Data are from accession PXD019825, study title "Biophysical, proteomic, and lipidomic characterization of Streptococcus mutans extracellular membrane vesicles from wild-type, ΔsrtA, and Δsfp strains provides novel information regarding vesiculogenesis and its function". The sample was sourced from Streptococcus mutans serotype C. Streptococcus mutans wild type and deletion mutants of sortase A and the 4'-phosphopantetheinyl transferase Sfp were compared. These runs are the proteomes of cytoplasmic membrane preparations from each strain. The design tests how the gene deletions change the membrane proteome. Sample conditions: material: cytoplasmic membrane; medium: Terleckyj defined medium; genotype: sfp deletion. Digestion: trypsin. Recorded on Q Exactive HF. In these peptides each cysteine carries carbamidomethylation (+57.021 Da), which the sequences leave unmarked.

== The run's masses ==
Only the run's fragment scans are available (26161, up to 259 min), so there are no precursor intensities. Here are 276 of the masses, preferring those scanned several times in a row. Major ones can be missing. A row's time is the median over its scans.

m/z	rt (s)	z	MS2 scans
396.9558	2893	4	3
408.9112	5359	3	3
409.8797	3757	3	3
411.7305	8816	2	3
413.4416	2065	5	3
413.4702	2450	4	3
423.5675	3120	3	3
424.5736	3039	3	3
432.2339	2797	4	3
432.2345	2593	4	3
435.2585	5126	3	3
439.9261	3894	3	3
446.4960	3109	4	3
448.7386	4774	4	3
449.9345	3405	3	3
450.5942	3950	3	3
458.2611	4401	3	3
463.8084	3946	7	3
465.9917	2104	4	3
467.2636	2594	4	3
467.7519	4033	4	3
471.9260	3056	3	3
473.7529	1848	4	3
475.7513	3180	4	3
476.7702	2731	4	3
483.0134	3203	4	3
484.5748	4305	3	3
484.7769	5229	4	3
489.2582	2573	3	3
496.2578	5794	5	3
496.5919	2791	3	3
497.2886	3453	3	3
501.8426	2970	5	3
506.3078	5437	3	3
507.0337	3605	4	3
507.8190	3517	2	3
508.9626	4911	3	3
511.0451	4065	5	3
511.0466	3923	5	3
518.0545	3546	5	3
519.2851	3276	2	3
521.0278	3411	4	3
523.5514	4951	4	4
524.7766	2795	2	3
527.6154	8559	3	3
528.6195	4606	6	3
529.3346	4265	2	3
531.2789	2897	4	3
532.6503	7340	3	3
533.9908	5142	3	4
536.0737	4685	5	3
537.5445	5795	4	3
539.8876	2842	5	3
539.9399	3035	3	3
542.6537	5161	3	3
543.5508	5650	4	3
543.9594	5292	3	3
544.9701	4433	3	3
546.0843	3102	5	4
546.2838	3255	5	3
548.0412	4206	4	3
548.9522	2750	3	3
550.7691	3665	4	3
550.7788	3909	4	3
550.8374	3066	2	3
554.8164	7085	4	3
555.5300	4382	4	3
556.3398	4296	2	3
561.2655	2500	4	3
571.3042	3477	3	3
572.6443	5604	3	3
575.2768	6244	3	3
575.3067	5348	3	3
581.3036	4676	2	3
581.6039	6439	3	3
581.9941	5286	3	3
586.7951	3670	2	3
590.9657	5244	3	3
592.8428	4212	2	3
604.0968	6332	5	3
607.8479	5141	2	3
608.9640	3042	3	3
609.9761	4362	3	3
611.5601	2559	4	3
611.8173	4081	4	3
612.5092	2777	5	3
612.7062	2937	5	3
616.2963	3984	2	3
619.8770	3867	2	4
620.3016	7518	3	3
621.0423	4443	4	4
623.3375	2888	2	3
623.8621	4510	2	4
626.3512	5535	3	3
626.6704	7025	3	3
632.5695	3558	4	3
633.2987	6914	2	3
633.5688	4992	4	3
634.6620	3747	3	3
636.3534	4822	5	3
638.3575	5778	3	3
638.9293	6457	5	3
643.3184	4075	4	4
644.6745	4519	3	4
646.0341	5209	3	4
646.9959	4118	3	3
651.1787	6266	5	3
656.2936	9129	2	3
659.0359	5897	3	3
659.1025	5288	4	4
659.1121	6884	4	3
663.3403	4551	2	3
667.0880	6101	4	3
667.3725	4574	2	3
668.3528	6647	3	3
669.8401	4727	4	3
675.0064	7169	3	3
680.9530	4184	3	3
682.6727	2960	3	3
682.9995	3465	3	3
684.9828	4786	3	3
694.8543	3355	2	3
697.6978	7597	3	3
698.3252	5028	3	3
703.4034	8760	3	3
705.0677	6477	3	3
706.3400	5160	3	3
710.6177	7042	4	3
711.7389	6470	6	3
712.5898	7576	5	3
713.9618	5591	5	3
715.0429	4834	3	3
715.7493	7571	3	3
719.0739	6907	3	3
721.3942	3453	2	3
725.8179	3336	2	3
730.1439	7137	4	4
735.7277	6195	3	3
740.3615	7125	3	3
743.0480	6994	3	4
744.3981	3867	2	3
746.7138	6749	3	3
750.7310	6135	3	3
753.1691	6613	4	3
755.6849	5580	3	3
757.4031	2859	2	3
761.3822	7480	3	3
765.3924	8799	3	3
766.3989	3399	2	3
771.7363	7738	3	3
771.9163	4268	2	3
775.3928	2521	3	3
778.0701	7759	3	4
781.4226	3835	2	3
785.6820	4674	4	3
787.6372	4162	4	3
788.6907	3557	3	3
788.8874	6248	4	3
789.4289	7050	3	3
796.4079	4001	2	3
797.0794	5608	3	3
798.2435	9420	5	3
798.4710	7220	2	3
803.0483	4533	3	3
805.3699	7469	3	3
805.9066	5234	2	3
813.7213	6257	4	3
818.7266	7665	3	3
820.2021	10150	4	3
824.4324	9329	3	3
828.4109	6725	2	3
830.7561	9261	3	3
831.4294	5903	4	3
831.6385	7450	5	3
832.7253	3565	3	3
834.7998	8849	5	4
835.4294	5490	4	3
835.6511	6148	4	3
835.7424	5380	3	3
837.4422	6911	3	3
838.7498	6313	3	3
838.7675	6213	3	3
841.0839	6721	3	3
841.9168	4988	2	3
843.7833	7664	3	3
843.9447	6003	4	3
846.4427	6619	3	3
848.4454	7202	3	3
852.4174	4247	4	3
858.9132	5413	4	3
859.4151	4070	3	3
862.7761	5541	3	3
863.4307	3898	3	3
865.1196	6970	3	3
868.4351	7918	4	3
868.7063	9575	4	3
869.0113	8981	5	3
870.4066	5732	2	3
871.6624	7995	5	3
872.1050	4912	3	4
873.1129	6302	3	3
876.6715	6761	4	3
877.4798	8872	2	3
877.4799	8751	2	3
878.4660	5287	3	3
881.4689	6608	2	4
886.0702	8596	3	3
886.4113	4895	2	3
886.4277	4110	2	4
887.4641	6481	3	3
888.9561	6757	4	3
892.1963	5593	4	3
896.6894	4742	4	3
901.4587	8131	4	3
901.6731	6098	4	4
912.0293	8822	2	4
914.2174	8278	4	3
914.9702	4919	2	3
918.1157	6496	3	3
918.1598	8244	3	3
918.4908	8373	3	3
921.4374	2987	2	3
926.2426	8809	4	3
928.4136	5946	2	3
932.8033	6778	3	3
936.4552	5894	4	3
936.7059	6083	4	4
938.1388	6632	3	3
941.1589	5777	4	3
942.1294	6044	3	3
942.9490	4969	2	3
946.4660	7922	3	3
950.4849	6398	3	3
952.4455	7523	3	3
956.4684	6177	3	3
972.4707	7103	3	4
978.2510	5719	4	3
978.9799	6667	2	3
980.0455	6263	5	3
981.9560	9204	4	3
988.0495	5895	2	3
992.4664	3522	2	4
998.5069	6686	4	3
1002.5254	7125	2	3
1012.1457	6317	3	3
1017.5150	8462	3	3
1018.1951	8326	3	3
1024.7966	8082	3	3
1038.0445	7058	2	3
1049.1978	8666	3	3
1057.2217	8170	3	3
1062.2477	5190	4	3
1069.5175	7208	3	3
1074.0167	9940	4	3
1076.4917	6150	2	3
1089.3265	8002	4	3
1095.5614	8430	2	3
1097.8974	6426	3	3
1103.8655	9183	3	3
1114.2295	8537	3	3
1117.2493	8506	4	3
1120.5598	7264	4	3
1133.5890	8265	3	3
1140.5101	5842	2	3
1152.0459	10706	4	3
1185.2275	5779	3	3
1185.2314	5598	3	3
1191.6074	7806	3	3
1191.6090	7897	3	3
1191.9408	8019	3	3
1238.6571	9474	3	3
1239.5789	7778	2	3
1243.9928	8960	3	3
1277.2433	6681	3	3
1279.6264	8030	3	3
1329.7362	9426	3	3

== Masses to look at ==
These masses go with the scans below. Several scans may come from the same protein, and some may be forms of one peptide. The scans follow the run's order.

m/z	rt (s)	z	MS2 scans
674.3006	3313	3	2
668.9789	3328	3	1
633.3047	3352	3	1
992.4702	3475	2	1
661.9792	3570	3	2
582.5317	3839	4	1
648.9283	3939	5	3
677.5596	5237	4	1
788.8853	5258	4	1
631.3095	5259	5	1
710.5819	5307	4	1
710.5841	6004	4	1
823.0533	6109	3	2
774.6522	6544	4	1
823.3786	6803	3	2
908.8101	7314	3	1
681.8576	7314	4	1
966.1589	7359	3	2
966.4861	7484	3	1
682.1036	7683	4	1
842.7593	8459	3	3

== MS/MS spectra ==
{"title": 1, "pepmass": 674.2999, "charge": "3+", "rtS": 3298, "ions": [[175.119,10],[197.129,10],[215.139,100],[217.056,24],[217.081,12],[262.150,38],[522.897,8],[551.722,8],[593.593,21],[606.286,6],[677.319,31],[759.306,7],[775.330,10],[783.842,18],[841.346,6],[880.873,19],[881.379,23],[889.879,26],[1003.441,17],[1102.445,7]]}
Labelled peaks:
- y1, 175.119
- a2, 215.139
- ES internal, 217.081
- y2, 262.150
- y17^3, 593.593
- y5, 606.286
- y6, 677.319
- y15-17^2, 775.330
- y15^2, 783.842
- y16^2, 841.346
- y17-18^2, 880.873
- y17-17^2, 881.379
- y17^2, 889.879
Best hit: EIPDGGQVAIPNDATNESR plus a calcium ion in place of two protons (+37.947 Da), site not determined
P(correct): 40%
Lower-ranked matches: none
Source protein: Lipoprotein (IGS65_008920, A0AAX1K2N1), if the peptide is right

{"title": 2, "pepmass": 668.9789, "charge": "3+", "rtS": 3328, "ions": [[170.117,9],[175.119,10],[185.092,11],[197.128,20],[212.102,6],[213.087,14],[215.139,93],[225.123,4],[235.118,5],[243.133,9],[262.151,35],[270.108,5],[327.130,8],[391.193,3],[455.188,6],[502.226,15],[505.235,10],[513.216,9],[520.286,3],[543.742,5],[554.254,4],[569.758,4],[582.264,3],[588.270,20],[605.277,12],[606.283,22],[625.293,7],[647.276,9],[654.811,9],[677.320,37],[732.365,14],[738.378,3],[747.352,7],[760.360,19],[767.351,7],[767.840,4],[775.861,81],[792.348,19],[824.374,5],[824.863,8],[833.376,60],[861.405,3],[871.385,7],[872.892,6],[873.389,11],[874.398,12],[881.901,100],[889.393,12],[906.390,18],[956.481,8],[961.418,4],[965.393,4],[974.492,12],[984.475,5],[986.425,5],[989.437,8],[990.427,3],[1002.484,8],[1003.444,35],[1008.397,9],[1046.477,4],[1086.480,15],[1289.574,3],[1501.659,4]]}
Labelled peaks: none
Best hit: not identified

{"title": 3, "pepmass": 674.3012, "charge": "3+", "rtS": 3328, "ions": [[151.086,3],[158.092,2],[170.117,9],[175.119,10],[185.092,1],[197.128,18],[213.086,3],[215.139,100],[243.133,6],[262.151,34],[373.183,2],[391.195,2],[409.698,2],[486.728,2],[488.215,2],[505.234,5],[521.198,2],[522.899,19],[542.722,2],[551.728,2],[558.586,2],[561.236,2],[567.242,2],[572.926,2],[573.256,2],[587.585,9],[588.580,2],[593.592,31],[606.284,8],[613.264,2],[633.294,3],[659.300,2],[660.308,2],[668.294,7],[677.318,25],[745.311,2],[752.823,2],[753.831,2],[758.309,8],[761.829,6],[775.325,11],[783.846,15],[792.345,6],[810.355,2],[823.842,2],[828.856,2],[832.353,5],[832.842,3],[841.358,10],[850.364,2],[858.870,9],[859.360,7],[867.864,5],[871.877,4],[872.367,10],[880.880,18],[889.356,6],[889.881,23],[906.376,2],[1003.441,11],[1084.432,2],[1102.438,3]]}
Labelled peaks: none
Best hit: unidentified

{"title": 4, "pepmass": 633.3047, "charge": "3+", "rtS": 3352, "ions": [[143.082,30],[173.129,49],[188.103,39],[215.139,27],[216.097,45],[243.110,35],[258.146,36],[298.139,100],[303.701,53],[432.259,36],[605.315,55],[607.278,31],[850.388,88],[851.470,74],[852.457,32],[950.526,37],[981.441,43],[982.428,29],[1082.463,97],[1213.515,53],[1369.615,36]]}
Labelled peaks:
- a2, 188.103
- TL internal, 215.139
- b2, 216.097
- KE internal, 258.146
- y3, 432.259
- y7, 850.388
- y8, 981.441
- y9, 1082.463
- y10, 1213.515
- y12, 1369.615
Best hit: NTLTVGVMTMTDSDKER
P(correct): 90%
Lower-ranked matches: none
Source protein: Lipoprotein (IGS65_008920, A0AAX1K2N1)

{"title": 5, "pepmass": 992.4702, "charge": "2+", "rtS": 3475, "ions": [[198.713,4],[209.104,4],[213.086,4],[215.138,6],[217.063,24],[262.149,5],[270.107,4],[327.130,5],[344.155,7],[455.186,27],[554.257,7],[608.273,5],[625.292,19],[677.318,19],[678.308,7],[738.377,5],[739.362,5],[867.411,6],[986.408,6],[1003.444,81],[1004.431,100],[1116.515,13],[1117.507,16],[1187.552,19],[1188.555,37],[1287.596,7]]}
Labelled peaks:
- PD internal, 213.086
- a2, 215.138
- y2, 262.149
- PDG internal, 270.107
- PDGG internal, 327.130
- PDGGQ internal, 455.186
- PDGGQV internal, 554.257
- y6, 677.318
- b9, 867.411
- y9-18, 986.408
- y9, 1004.431
- y10, 1117.507
- y11, 1188.555
- y12, 1287.596
Best hit: EIPDGGQVAIPN(+0.98)DATNESR
P(correct): 45%
Lower-ranked matches: EIPDGGQVAIPNDATNESR as its M+1 isotope [25%]; EIPDGGQVAIPNDATN(+0.98)ESR [5%]
Source protein: Lipoprotein (IGS65_008920, A0AAX1K2N1), if the peptide is right

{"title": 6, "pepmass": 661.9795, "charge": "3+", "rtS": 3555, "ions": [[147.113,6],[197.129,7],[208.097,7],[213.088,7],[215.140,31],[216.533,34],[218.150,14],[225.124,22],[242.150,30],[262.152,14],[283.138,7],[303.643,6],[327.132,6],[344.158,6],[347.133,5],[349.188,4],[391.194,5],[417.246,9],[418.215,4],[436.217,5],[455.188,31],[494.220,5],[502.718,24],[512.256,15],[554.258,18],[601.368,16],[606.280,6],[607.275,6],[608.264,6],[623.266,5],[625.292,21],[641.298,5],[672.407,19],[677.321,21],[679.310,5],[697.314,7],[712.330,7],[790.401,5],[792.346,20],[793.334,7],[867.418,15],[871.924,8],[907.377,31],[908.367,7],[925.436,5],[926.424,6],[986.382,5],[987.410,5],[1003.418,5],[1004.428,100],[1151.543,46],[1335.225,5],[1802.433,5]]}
Labelled peaks:
- PD internal, 213.088
- a2, 215.140
- b2-18, 225.124
- y2, 262.152
- y5^2, 303.643
- PDGG internal, 327.132
- y3, 391.194
- PDGGQ internal, 455.188
- b5-18, 494.220
- y9^2, 502.718
- PDGGQV internal, 554.258
- y5, 606.280
- y6, 677.321
- b7-18, 679.310
- b7, 697.314
- y7, 792.346
- b9, 867.418
- y8, 907.377
- y9-17, 987.410
- y9, 1004.428
Best hit: EIPDGGQVAIPN(+0.98)DATNESR
P(correct): 40%
Lower-ranked matches: none
Source protein: Lipoprotein (IGS65_008920, A0AAX1K2N1), if the peptide is right

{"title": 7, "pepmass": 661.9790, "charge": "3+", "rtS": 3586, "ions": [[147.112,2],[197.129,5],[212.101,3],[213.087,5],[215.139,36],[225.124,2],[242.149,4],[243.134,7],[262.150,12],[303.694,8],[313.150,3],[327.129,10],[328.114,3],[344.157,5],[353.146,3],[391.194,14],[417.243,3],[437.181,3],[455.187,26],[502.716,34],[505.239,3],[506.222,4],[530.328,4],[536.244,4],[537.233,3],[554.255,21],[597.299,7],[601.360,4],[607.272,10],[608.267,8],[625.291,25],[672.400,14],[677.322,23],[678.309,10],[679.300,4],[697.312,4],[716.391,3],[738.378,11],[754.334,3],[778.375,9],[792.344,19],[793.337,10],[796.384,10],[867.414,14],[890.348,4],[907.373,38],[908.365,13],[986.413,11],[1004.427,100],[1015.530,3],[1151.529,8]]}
Labelled peaks:
- PD internal, 213.087
- a2, 215.139
- b2-18, 225.124
- b2, 243.134
- y2, 262.150
- PND internal, 327.129
- y3, 391.194
- PDGGQ internal, 455.187
- y9^2, 502.716
- y4, 506.222
- PDGGQV internal, 554.255
- y5, 607.272
- y6, 678.309
- b7-18, 679.300
- b7, 697.312
- b8-18, 778.375
- y7, 793.337
- b8, 796.384
- b9, 867.414
- y8-17, 890.348
- y8, 907.373
- y9-18, 986.413
- y9, 1004.427
Best hit: EIPDGGQVAIPNDATN(+0.98)ESR
P(correct): 90%
Lower-ranked matches: EIPDGGQVAIPN(+0.98)DATNESR [5%]
The peaks do not settle the modification site.
Source protein: Lipoprotein (IGS65_008920, A0AAX1K2N1)

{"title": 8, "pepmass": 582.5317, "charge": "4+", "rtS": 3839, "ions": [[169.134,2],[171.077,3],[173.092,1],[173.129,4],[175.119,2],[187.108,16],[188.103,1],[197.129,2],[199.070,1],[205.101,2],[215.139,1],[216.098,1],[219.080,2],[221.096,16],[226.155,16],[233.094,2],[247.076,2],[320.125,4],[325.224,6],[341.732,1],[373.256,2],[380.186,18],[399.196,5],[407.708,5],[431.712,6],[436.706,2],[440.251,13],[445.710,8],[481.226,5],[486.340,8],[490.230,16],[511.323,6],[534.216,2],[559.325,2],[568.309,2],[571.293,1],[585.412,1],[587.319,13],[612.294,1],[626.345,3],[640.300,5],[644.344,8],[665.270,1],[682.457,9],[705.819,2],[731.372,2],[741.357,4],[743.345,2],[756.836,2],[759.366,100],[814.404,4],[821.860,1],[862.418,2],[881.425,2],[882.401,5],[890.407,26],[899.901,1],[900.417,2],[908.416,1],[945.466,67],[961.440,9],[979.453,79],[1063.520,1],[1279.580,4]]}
Labelled peaks:
- a2, 188.103
- b2-17, 199.070
- b2, 216.098
- b6-18, 568.309
- y10^2, 640.300
- y11^2, 705.819
- y13^2, 821.860
- y15^2, 899.901
- y8, 1063.520
- y10, 1279.580
Best hit: NTLTVGVMTMTDSDKERWDK
P(correct): 90%
Lower-ranked matches: none
Source protein: Lipoprotein (IGS65_008920, A0AAX1K2N1)
Probable second peptide in the scan: SVPKVDFGDMA, charge 2, m/z 583.28; its peaks: b2 187.108, y2 221.096, b5 511.323, b6 626.345, y8 882.401, b9 945.466, y9 979.453

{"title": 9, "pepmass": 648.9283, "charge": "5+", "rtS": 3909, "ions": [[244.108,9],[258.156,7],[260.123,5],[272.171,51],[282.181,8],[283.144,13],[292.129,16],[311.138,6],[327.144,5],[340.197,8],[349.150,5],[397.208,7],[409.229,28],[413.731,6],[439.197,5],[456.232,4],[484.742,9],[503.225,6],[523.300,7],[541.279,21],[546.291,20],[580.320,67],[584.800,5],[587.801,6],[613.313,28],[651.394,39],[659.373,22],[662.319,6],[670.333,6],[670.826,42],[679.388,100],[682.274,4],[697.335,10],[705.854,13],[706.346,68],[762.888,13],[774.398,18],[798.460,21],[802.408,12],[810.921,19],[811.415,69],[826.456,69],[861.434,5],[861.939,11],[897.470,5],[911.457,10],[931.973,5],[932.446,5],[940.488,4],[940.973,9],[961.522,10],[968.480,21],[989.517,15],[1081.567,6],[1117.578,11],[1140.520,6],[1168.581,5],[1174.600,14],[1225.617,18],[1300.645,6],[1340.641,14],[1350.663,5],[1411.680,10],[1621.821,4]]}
Labelled peaks:
- y10^2, 670.333
- y15^2, 932.446
- b10, 1117.578
- y22^2, 1340.641
Best hit: MITSKDNLTLIFVHACGVGNWMWYKQK
P(correct): 60%
Lower-ranked matches: none
Source protein: Alpha/beta superfamily hydrolase (SMU_1337c, Q8DTK0), if the peptide is right

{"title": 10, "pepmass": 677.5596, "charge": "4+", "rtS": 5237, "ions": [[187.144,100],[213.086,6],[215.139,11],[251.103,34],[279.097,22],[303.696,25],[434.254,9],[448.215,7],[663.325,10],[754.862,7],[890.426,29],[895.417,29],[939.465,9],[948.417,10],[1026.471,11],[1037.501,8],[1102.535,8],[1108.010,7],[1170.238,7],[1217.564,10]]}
Labelled peaks:
- a2, 187.144
- b2, 215.139
- DY-28 internal, 251.103
- DY internal, 279.097
- y3, 434.254
- y5, 663.325
- y11^2, 754.862
- y7, 939.465
- y14^2, 948.417
- y16^2, 1026.471
- y8, 1102.535
- y17^2, 1108.010
- y9, 1217.564
Best hit: TLDYYGVEEEYKDYYLNDMKR
P(correct): 99%
Lower-ranked matches: none
Source protein: Alpha/beta superfamily hydrolase (SMU_1337c, Q8DTK0)

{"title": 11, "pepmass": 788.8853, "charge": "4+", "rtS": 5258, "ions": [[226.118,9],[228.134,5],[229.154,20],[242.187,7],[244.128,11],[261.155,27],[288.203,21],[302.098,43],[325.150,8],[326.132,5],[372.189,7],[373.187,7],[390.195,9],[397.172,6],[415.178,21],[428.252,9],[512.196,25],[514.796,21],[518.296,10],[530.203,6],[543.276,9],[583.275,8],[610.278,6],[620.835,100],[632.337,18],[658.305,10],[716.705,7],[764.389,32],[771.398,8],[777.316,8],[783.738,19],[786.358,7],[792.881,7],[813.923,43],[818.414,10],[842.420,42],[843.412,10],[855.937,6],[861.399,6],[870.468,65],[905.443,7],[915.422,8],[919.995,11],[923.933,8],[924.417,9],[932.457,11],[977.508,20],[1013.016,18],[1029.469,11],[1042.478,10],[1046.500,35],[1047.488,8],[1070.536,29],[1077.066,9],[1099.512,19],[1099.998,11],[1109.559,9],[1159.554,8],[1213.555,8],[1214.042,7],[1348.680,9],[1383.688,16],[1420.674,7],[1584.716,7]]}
Labelled peaks:
- y2-17, 244.128
- y2, 261.155
- y3-18, 372.189
- y3, 390.195
- y4, 518.296
- y5, 632.337
- y12^2, 792.881
- y6, 818.414
- y13^2, 861.399
- y7-17, 915.422
- y7, 932.457
- y8-17, 1029.469
- y16^2, 1042.478
- y8, 1046.500
- y17^2, 1099.512
- y19^2, 1213.555
- y12, 1584.716
Best hit: ALKNGEIDINSFQHYN(+0.98)FLNNWNKENK as its M+1 isotope
P(correct): 50%
Lower-ranked matches: ALKN(+0.98)GEIDINSFQHYNFLNNWNKENK as its M+1 isotope [30%]; ALKNGEIDINSFQHYNFLN(+0.98)NWNKENK as its M+1 isotope [5%]
Source protein: Lipoprotein (IGS65_008920, A0AAX1K2N1)

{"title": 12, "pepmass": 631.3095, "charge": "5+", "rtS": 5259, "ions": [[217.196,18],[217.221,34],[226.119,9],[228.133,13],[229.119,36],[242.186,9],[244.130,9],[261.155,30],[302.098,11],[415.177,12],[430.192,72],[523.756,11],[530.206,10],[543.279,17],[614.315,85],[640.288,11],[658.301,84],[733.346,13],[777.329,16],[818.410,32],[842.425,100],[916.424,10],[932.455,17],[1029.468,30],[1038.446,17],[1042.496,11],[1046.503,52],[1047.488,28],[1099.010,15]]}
Labelled peaks:
- IN internal, 228.133
- ID internal, 229.119
- LK internal, 242.186
- y2-17, 244.130
- y2, 261.155
- N(+0.98)GE internal, 302.098
- KN(+0.98)GE internal, 430.192
- y8^2, 523.756
- b6, 614.315
- y6, 818.410
- b8, 842.425
- y14-17^2, 916.424
- y7, 932.455
- y8-17, 1029.468
- y8, 1046.503
- y17^2, 1099.010
Best hit: ALKN(+0.98)GEIDINSFQHYNFLNNWNKENK as its M+1 isotope
P(correct): 90%
Lower-ranked matches: none
Source protein: Lipoprotein (IGS65_008920, A0AAX1K2N1)

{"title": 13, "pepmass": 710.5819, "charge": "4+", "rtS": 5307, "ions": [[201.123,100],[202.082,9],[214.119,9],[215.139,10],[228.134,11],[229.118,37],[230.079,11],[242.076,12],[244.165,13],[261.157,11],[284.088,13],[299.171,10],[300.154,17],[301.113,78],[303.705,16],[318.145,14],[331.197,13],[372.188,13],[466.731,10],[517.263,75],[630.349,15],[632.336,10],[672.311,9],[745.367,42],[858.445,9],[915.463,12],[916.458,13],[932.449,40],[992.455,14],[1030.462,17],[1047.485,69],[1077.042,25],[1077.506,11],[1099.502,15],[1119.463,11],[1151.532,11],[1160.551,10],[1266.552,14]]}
Labelled peaks:
- y2, 261.157
- b3-17, 284.088
- GEI internal, 300.154
- b3, 301.113
- y3-18, 372.188
- y7^2, 466.731
- y5, 632.336
- y7, 932.449
- y8-17, 1030.462
- y8, 1047.485
- y17^2, 1099.502
- y9, 1160.551
Best hit: NGEIDINSFQHYNFLN(+0.98)NWNKENK
P(correct): 85%
Lower-ranked matches: none
Source protein: Lipoprotein (IGS65_008920, A0AAX1K2N1)

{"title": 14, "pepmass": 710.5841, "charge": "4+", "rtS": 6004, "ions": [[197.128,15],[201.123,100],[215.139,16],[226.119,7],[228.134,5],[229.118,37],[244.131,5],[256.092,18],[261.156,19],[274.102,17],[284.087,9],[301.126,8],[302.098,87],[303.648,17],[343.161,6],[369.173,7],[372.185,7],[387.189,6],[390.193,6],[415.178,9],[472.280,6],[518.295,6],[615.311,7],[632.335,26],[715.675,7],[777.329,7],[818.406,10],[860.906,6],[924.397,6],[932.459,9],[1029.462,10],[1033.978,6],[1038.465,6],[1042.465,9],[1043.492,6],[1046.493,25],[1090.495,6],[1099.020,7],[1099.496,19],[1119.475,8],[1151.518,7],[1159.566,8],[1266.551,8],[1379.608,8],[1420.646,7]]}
Same precursor as scan 13, but 12 min later. A modification may sit on another residue here, which would move the fragments between the two sites. The peaks in common include scan 13's y2, y5 and y7.
Labelled peaks:
- ID-28 internal, 201.123
- IN internal, 228.134
- ID internal, 229.118
- y2-17, 244.131
- y2, 261.156
- a3, 274.102
- b3-18, 284.087
- HY internal, 301.126
- b3, 302.098
- DIN internal, 343.161
- y3-18, 372.185
- y3, 390.193
- b4, 415.178
- y4, 518.295
- y5-17, 615.311
- y5, 632.335
- y6, 818.406
- y13^2, 860.906
- y7, 932.459
- y8-17, 1029.462
- y8, 1046.493
- y17-17^2, 1090.495
- y17^2, 1099.020
- b10, 1119.475
- y9, 1159.566
Best hit: N(+0.98)GEIDINSFQHYNFLNNWNKENK
P(correct): 95%
Lower-ranked matches: none
Source protein: Lipoprotein (IGS65_008920, A0AAX1K2N1)

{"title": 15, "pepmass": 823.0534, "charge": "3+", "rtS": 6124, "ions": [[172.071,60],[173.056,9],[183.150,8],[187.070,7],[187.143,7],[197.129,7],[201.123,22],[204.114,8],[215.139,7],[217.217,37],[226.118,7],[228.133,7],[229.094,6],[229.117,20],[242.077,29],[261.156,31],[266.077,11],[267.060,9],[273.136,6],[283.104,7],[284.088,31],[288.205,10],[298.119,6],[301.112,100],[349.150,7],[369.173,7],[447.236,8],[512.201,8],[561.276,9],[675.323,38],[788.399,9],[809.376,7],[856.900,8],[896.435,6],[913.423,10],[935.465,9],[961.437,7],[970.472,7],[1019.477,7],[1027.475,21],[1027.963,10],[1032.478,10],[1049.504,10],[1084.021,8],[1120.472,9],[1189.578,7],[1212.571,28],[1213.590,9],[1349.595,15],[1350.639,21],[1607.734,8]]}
Against scan 13, this peptide measures about 372.16 Da lighter. Shared peaks include that scan's b3 and y2. Shifted by that mass, divided by the ion's charge: scan 13's y8 to 675.323 (y5 here), y9 to 788.399 (y6 here), y17^2 to 913.423 (y14^2 here).
Labelled peaks:
- b2, 172.071
- GE internal, 187.070
- ID-28 internal, 201.123
- IN internal, 228.133
- NN internal, 229.094
- ID internal, 229.117
- y2, 261.156
- b3-18, 283.104
- b3-17, 284.088
- b3, 301.112
- NSF internal, 349.150
- y3, 447.236
- b5-17, 512.201
- y4, 561.276
- y5, 675.323
- y6, 788.399
- y14^2, 913.423
- y7, 935.465
- y15-17^2, 961.437
- y16^2, 1027.475
- y8-17, 1032.478
- y8, 1049.504
- y17^2, 1084.021
- y9, 1212.571
- y12-17, 1607.734
Best hit: NGEIDINSFQHYNFLNNWNK
P(correct): 99%
Lower-ranked matches: none
Source protein: Lipoprotein (IGS65_008920, A0AAX1K2N1)

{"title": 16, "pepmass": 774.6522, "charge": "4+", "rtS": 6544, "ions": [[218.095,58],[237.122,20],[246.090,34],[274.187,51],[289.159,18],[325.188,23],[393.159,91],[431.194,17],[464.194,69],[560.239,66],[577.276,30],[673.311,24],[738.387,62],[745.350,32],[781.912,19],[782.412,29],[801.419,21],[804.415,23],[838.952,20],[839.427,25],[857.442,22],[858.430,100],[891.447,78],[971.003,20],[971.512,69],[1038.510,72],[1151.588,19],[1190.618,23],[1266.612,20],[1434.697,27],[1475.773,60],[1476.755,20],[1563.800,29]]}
Labelled peaks:
- y14^2, 738.387
- y15^2, 781.912
- y15^2 isotope, 782.412
- y8, 804.415
- b8-18, 839.427
- b8, 857.442
- y9, 891.447
- y10, 1038.510
- y11, 1151.588
- y14, 1475.773
Best hit: ENKGDLVTVAETYISPINLFSGTENGKAK
P(correct): 90%
Lower-ranked matches: none
Source protein: Lipoprotein (IGS65_008920, A0AAX1K2N1)

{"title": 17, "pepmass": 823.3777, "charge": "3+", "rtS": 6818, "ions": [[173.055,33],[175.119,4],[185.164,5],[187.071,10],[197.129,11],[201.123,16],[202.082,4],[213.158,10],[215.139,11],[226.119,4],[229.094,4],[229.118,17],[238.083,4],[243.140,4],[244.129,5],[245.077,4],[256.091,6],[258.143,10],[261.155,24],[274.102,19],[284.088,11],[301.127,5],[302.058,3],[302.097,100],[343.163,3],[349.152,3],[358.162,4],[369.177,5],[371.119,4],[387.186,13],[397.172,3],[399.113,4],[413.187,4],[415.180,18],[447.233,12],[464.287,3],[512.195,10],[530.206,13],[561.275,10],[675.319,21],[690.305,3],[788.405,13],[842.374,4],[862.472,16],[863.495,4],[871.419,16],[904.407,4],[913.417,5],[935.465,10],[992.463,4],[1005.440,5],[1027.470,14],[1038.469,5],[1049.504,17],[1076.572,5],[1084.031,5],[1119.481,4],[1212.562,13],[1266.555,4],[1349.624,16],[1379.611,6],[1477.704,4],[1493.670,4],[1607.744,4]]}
Relative to scan 15, the neutral mass is about 0.97 Da heavier. Shared peaks include that scan's y5, y6, y7, y8, y9, y14^2, y16^2 and y17^2.
Labelled peaks:
- b2, 173.055
- GE internal, 187.071
- ID-28 internal, 201.123
- NS internal, 202.082
- NN internal, 229.094
- ID internal, 229.118
- y2-17, 244.129
- y2, 261.155
- a3, 274.102
- b3-18, 284.088
- HY internal, 301.127
- b3, 302.097
- a4, 387.186
- b4-18, 397.172
- FQH internal, 413.187
- b4, 415.180
- y3, 447.233
- b5-18, 512.195
- b5, 530.206
- y4, 561.275
- y5, 675.319
- y6, 788.405
- y14-18^2, 904.407
- y14^2, 913.417
- y7, 935.465
- y16^2, 1027.470
- y8, 1049.504
- y17^2, 1084.031
- b10, 1119.481
- y9, 1212.562
- y10, 1349.624
- y11, 1477.704
- y12-17, 1607.744
Best hit: N(+0.98)GEIDINSFQHYNFLNNWNK
P(correct): 99%
Lower-ranked matches: none
Source protein: Lipoprotein (IGS65_008920, A0AAX1K2N1)

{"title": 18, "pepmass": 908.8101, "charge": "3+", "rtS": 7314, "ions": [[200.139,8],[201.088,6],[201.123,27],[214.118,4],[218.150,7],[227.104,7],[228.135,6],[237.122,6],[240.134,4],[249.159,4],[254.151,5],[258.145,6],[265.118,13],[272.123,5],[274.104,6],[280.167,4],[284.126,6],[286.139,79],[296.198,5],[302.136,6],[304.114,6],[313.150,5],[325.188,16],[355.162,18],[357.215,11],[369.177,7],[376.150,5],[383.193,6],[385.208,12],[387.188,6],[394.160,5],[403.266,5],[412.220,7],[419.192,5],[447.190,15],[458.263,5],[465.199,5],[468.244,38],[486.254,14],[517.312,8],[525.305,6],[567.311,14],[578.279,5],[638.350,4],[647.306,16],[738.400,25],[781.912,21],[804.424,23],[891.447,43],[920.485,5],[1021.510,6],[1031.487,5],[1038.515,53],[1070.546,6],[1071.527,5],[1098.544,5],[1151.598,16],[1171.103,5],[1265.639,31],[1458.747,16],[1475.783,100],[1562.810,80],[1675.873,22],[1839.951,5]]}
Compared with scan 16, the neutral mass is about 371.17 Da lighter. Shared peaks include that scan's y8, y9, y10, y11, y14, y14^2 and y15^2.
Labelled peaks:
- y2-18, 200.139
- AE internal, 201.088
- y2-17, 201.123
- y2, 218.150
- IN internal, 228.135
- TY-28 internal, 237.122
- a3, 258.145
- TY internal, 265.118
- AET-18 internal, 284.126
- b3, 286.139
- AET internal, 302.136
- PIN internal, 325.188
- ETY-18 internal, 376.150
- b4, 385.208
- ETY internal, 394.160
- y4, 403.266
- SPIN internal, 412.220
- AETY internal, 465.199
- b5-18, 468.244
- b5, 486.254
- y5, 517.312
- b6-18, 567.311
- b7-18, 638.350
- y14^2, 738.400
- y15^2, 781.912
- y8, 804.424
- y9, 891.447
- y10-17, 1021.510
- b10-18, 1031.487
- y10, 1038.515
- y20^2, 1070.546
- y11, 1151.598
- y12, 1265.639
- y14-17, 1458.747
- y14, 1475.783
- y15, 1562.810
- y16, 1675.873
Best hit: GDLVTVAETYISPINLFSGTENGKAK
P(correct): 99%
Lower-ranked matches: none
Source protein: Lipoprotein (IGS65_008920, A0AAX1K2N1)

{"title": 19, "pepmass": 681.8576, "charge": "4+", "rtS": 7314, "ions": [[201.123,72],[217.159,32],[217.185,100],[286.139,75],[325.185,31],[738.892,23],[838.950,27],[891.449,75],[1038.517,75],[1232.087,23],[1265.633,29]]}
Same neutral mass as scan 18, at another charge and at about the same time. The peaks in common include scan 18's b3, y9, y10 and y12.
Labelled peaks:
- y2-17, 201.123
- b3, 286.139
- PIN internal, 325.185
- y9, 891.449
- y10, 1038.517
- y12, 1265.633
Best hit: GDLVTVAETYISPINLFSGTENGKAK
P(correct): 60%
Lower-ranked matches: none
Source protein: Lipoprotein (IGS65_008920, A0AAX1K2N1), if the peptide is right

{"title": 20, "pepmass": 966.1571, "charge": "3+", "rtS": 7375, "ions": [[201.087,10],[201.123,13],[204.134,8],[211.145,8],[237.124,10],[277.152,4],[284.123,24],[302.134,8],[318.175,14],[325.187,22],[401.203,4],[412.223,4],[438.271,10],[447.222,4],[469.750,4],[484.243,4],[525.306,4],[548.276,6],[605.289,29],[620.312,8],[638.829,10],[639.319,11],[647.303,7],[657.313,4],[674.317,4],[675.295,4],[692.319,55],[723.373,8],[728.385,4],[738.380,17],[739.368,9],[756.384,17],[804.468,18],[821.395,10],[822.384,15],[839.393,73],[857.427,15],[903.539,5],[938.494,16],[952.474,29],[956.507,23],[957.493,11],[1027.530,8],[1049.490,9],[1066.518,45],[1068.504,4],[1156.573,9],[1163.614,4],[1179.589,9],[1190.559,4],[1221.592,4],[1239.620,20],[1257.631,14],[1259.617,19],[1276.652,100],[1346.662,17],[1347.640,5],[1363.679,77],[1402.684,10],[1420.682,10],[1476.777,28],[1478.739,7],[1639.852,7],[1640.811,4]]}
Compared with scan 16, the neutral mass is about 199.13 Da lighter. The peaks in common include scan 16's b8. Shifted by that mass: scan 16's y8 to 605.289 (y6 here), y9 to 692.319 (y7 here), y10 to 839.393 (y8 here), y11 to 952.474 (y9 here), y14 to 1276.652 (y12 here).
Labelled peaks:
- AE internal, 201.087
- VT internal, 201.123
- y2, 204.134
- PI internal, 211.145
- YI internal, 277.152
- AET-18 internal, 284.123
- AET internal, 302.134
- y3, 318.175
- PIN internal, 325.187
- TVAE internal, 401.203
- PINL internal, 438.271
- y4, 447.222
- b9-18^2, 469.750
- y5, 548.276
- y6, 605.289
- b12-18^2, 620.312
- y12^2, 638.829
- b6-18, 639.319
- b6, 657.313
- y7-18, 674.317
- y7-17, 675.295
- y7, 692.319
- b7-18, 738.380
- b7-17, 739.368
- b7, 756.384
- y8-18, 821.395
- y8, 839.393
- b8, 857.427
- b9-18, 938.494
- y9, 952.474
- b9, 956.507
- b10, 1027.530
- y10-17, 1049.490
- y10, 1066.518
- b11, 1156.573
- y11, 1179.589
- b12-18, 1239.620
- b12, 1257.631
- y12-17, 1259.617
- y12, 1276.652
- y13-17, 1346.662
- y13, 1363.679
- b13-18, 1402.684
- b13, 1420.682
- y14, 1476.777
- y15, 1639.852
Best hit: ENKGDLVTVAETYISPINLFSGTENGK
P(correct): 99%
Lower-ranked matches: none
Source protein: Lipoprotein (IGS65_008920, A0AAX1K2N1)

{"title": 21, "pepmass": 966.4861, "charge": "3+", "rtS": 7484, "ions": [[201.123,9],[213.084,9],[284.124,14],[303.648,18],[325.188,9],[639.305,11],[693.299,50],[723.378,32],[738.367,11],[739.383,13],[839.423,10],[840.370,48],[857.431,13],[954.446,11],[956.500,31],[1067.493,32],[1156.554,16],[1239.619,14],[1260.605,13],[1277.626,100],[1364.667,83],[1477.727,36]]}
Compared with scan 20, the neutral mass is about 0.99 Da heavier. The peaks in common include scan 20's b8 and b9. Moved by the same mass: scan 20's y7 to 693.299, y8 to 840.370, y10 to 1067.493, y12 to 1277.626, y13 to 1364.667.
Labelled peaks:
- VT internal, 201.123
- PIN internal, 325.188
- b6-18, 639.305
- y7, 693.299
- b7-18, 738.367
- y14^2, 739.383
- b8-18, 839.423
- y8, 840.370
- b8, 857.431
- b9, 956.500
- y10, 1067.493
- b12-18, 1239.619
- y12-17, 1260.605
- y12, 1277.626
- y13, 1364.667
- y14, 1477.727
Best hit: ENKGDLVTVAETYISPINLFSGTEN(+0.98)GK
P(correct): 80%
Lower-ranked matches: none
Source protein: Lipoprotein (IGS65_008920, A0AAX1K2N1), if the peptide is right

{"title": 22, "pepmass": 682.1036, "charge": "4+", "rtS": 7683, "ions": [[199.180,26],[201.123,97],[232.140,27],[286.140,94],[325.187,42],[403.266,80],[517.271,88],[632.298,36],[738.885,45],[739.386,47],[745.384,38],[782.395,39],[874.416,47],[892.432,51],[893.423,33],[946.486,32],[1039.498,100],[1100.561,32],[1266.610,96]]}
Relative to scan 18, the neutral mass is about 0.98 Da heavier. Recurring here: that scan's b3 and y4. Shifted by that mass, divided by the ion's charge: scan 18's y9 to 892.432, y10 to 1039.498, y12 to 1266.610, y14^2 to 738.885, y15^2 to 782.395.
Labelled peaks:
- y2-17, 201.123
- b3, 286.140
- PIN internal, 325.187
- y4, 403.266
- y14^2, 738.885
- y14^2 isotope, 739.386
- y15^2, 782.395
- y9-18, 874.416
- y9, 892.432
- y10, 1039.498
- y12, 1266.610
Best hit: GDLVTVAETYISPINLFSGTEN(+0.98)GKAK
P(correct): 85%
Lower-ranked matches: none
Source protein: Lipoprotein (IGS65_008920, A0AAX1K2N1)

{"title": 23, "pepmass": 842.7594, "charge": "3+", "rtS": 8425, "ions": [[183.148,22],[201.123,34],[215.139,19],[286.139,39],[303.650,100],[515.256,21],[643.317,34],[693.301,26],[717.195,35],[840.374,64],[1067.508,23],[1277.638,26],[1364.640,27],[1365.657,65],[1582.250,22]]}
Compared with scan 22, this peptide measures about 199.13 Da lighter. Shared peaks include that scan's b3. Shifted by that mass: scan 22's y9 to 693.301 (y7 here), y10 to 840.374 (y8 here).
Labelled peaks:
- b3, 286.139
- y7, 693.301
- y8, 840.374
- y10, 1067.508
- y12, 1277.638
Best hit: GDLVTVAETYISPINLFSGTEN(+0.98)GK
P(correct): 50%
Lower-ranked matches: none
Source protein: Lipoprotein (IGS65_008920, A0AAX1K2N1), if the peptide is right

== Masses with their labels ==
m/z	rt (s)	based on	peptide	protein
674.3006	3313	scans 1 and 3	EIPDGGQVAIPNDATNESR with a calcium ion in place of two protons (+37.947 Da) (unlocalised) (only a guess)	Lipoprotein (A0AAX1K2N1), if the peptide is right
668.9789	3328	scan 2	not assigned	-
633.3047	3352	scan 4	NTLTVGVMTMTDSDKER	Lipoprotein (A0AAX1K2N1)
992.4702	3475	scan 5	EIPDGGQVAIPN(+0.98)DATNESR (only a guess)	Lipoprotein (A0AAX1K2N1), if the peptide is right
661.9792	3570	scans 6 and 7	EIPDGGQVAIPNDATN(+0.98)ESR (site uncertain)	Lipoprotein (A0AAX1K2N1)
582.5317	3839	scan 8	NTLTVGVMTMTDSDKERWDK	Lipoprotein (A0AAX1K2N1)
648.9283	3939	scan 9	MITSKDNLTLIFVHACGVGNWMWYKQK (uncertain)	Alpha/beta superfamily hydrolase (Q8DTK0), if the peptide is right
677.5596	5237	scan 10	TLDYYGVEEEYKDYYLNDMKR	Alpha/beta superfamily hydrolase (Q8DTK0)
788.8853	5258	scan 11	ALKNGEIDINSFQHYN(+0.98)FLNNWNKENK as its M+1 isotope (uncertain)	Lipoprotein (A0AAX1K2N1)
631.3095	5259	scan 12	ALKN(+0.98)GEIDINSFQHYNFLNNWNKENK as its M+1 isotope	Lipoprotein (A0AAX1K2N1)
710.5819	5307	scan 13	NGEIDINSFQHYNFLN(+0.98)NWNKENK	Lipoprotein (A0AAX1K2N1)
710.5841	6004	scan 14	N(+0.98)GEIDINSFQHYNFLNNWNKENK	Lipoprotein (A0AAX1K2N1)
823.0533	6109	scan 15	NGEIDINSFQHYNFLNNWNK	Lipoprotein (A0AAX1K2N1)
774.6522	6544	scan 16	ENKGDLVTVAETYISPINLFSGTENGKAK	Lipoprotein (A0AAX1K2N1)
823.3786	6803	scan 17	N(+0.98)GEIDINSFQHYNFLNNWNK	Lipoprotein (A0AAX1K2N1)
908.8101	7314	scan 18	GDLVTVAETYISPINLFSGTENGKAK	Lipoprotein (A0AAX1K2N1)
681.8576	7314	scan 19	GDLVTVAETYISPINLFSGTENGKAK (uncertain)	Lipoprotein (A0AAX1K2N1), if the peptide is right
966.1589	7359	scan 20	ENKGDLVTVAETYISPINLFSGTENGK	Lipoprotein (A0AAX1K2N1)
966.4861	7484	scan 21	ENKGDLVTVAETYISPINLFSGTEN(+0.98)GK (uncertain)	Lipoprotein (A0AAX1K2N1), if the peptide is right
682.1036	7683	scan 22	GDLVTVAETYISPINLFSGTEN(+0.98)GKAK	Lipoprotein (A0AAX1K2N1)
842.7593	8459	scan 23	GDLVTVAETYISPINLFSGTEN(+0.98)GK (uncertain)	Lipoprotein (A0AAX1K2N1), if the peptide is right

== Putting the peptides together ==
- Scans 4, 7, 8, 11, 12, 13, 14, 15, 16, 17, 18, 20 and 22: 9 peptides of Lipoprotein (IGS65_008920, A0AAX1K2N1). These scans cover residues 30-49, 75-126 and 132-150 of its 280 residues. Scans 1, 5, 6, 19, 21 and 23 may belong here too.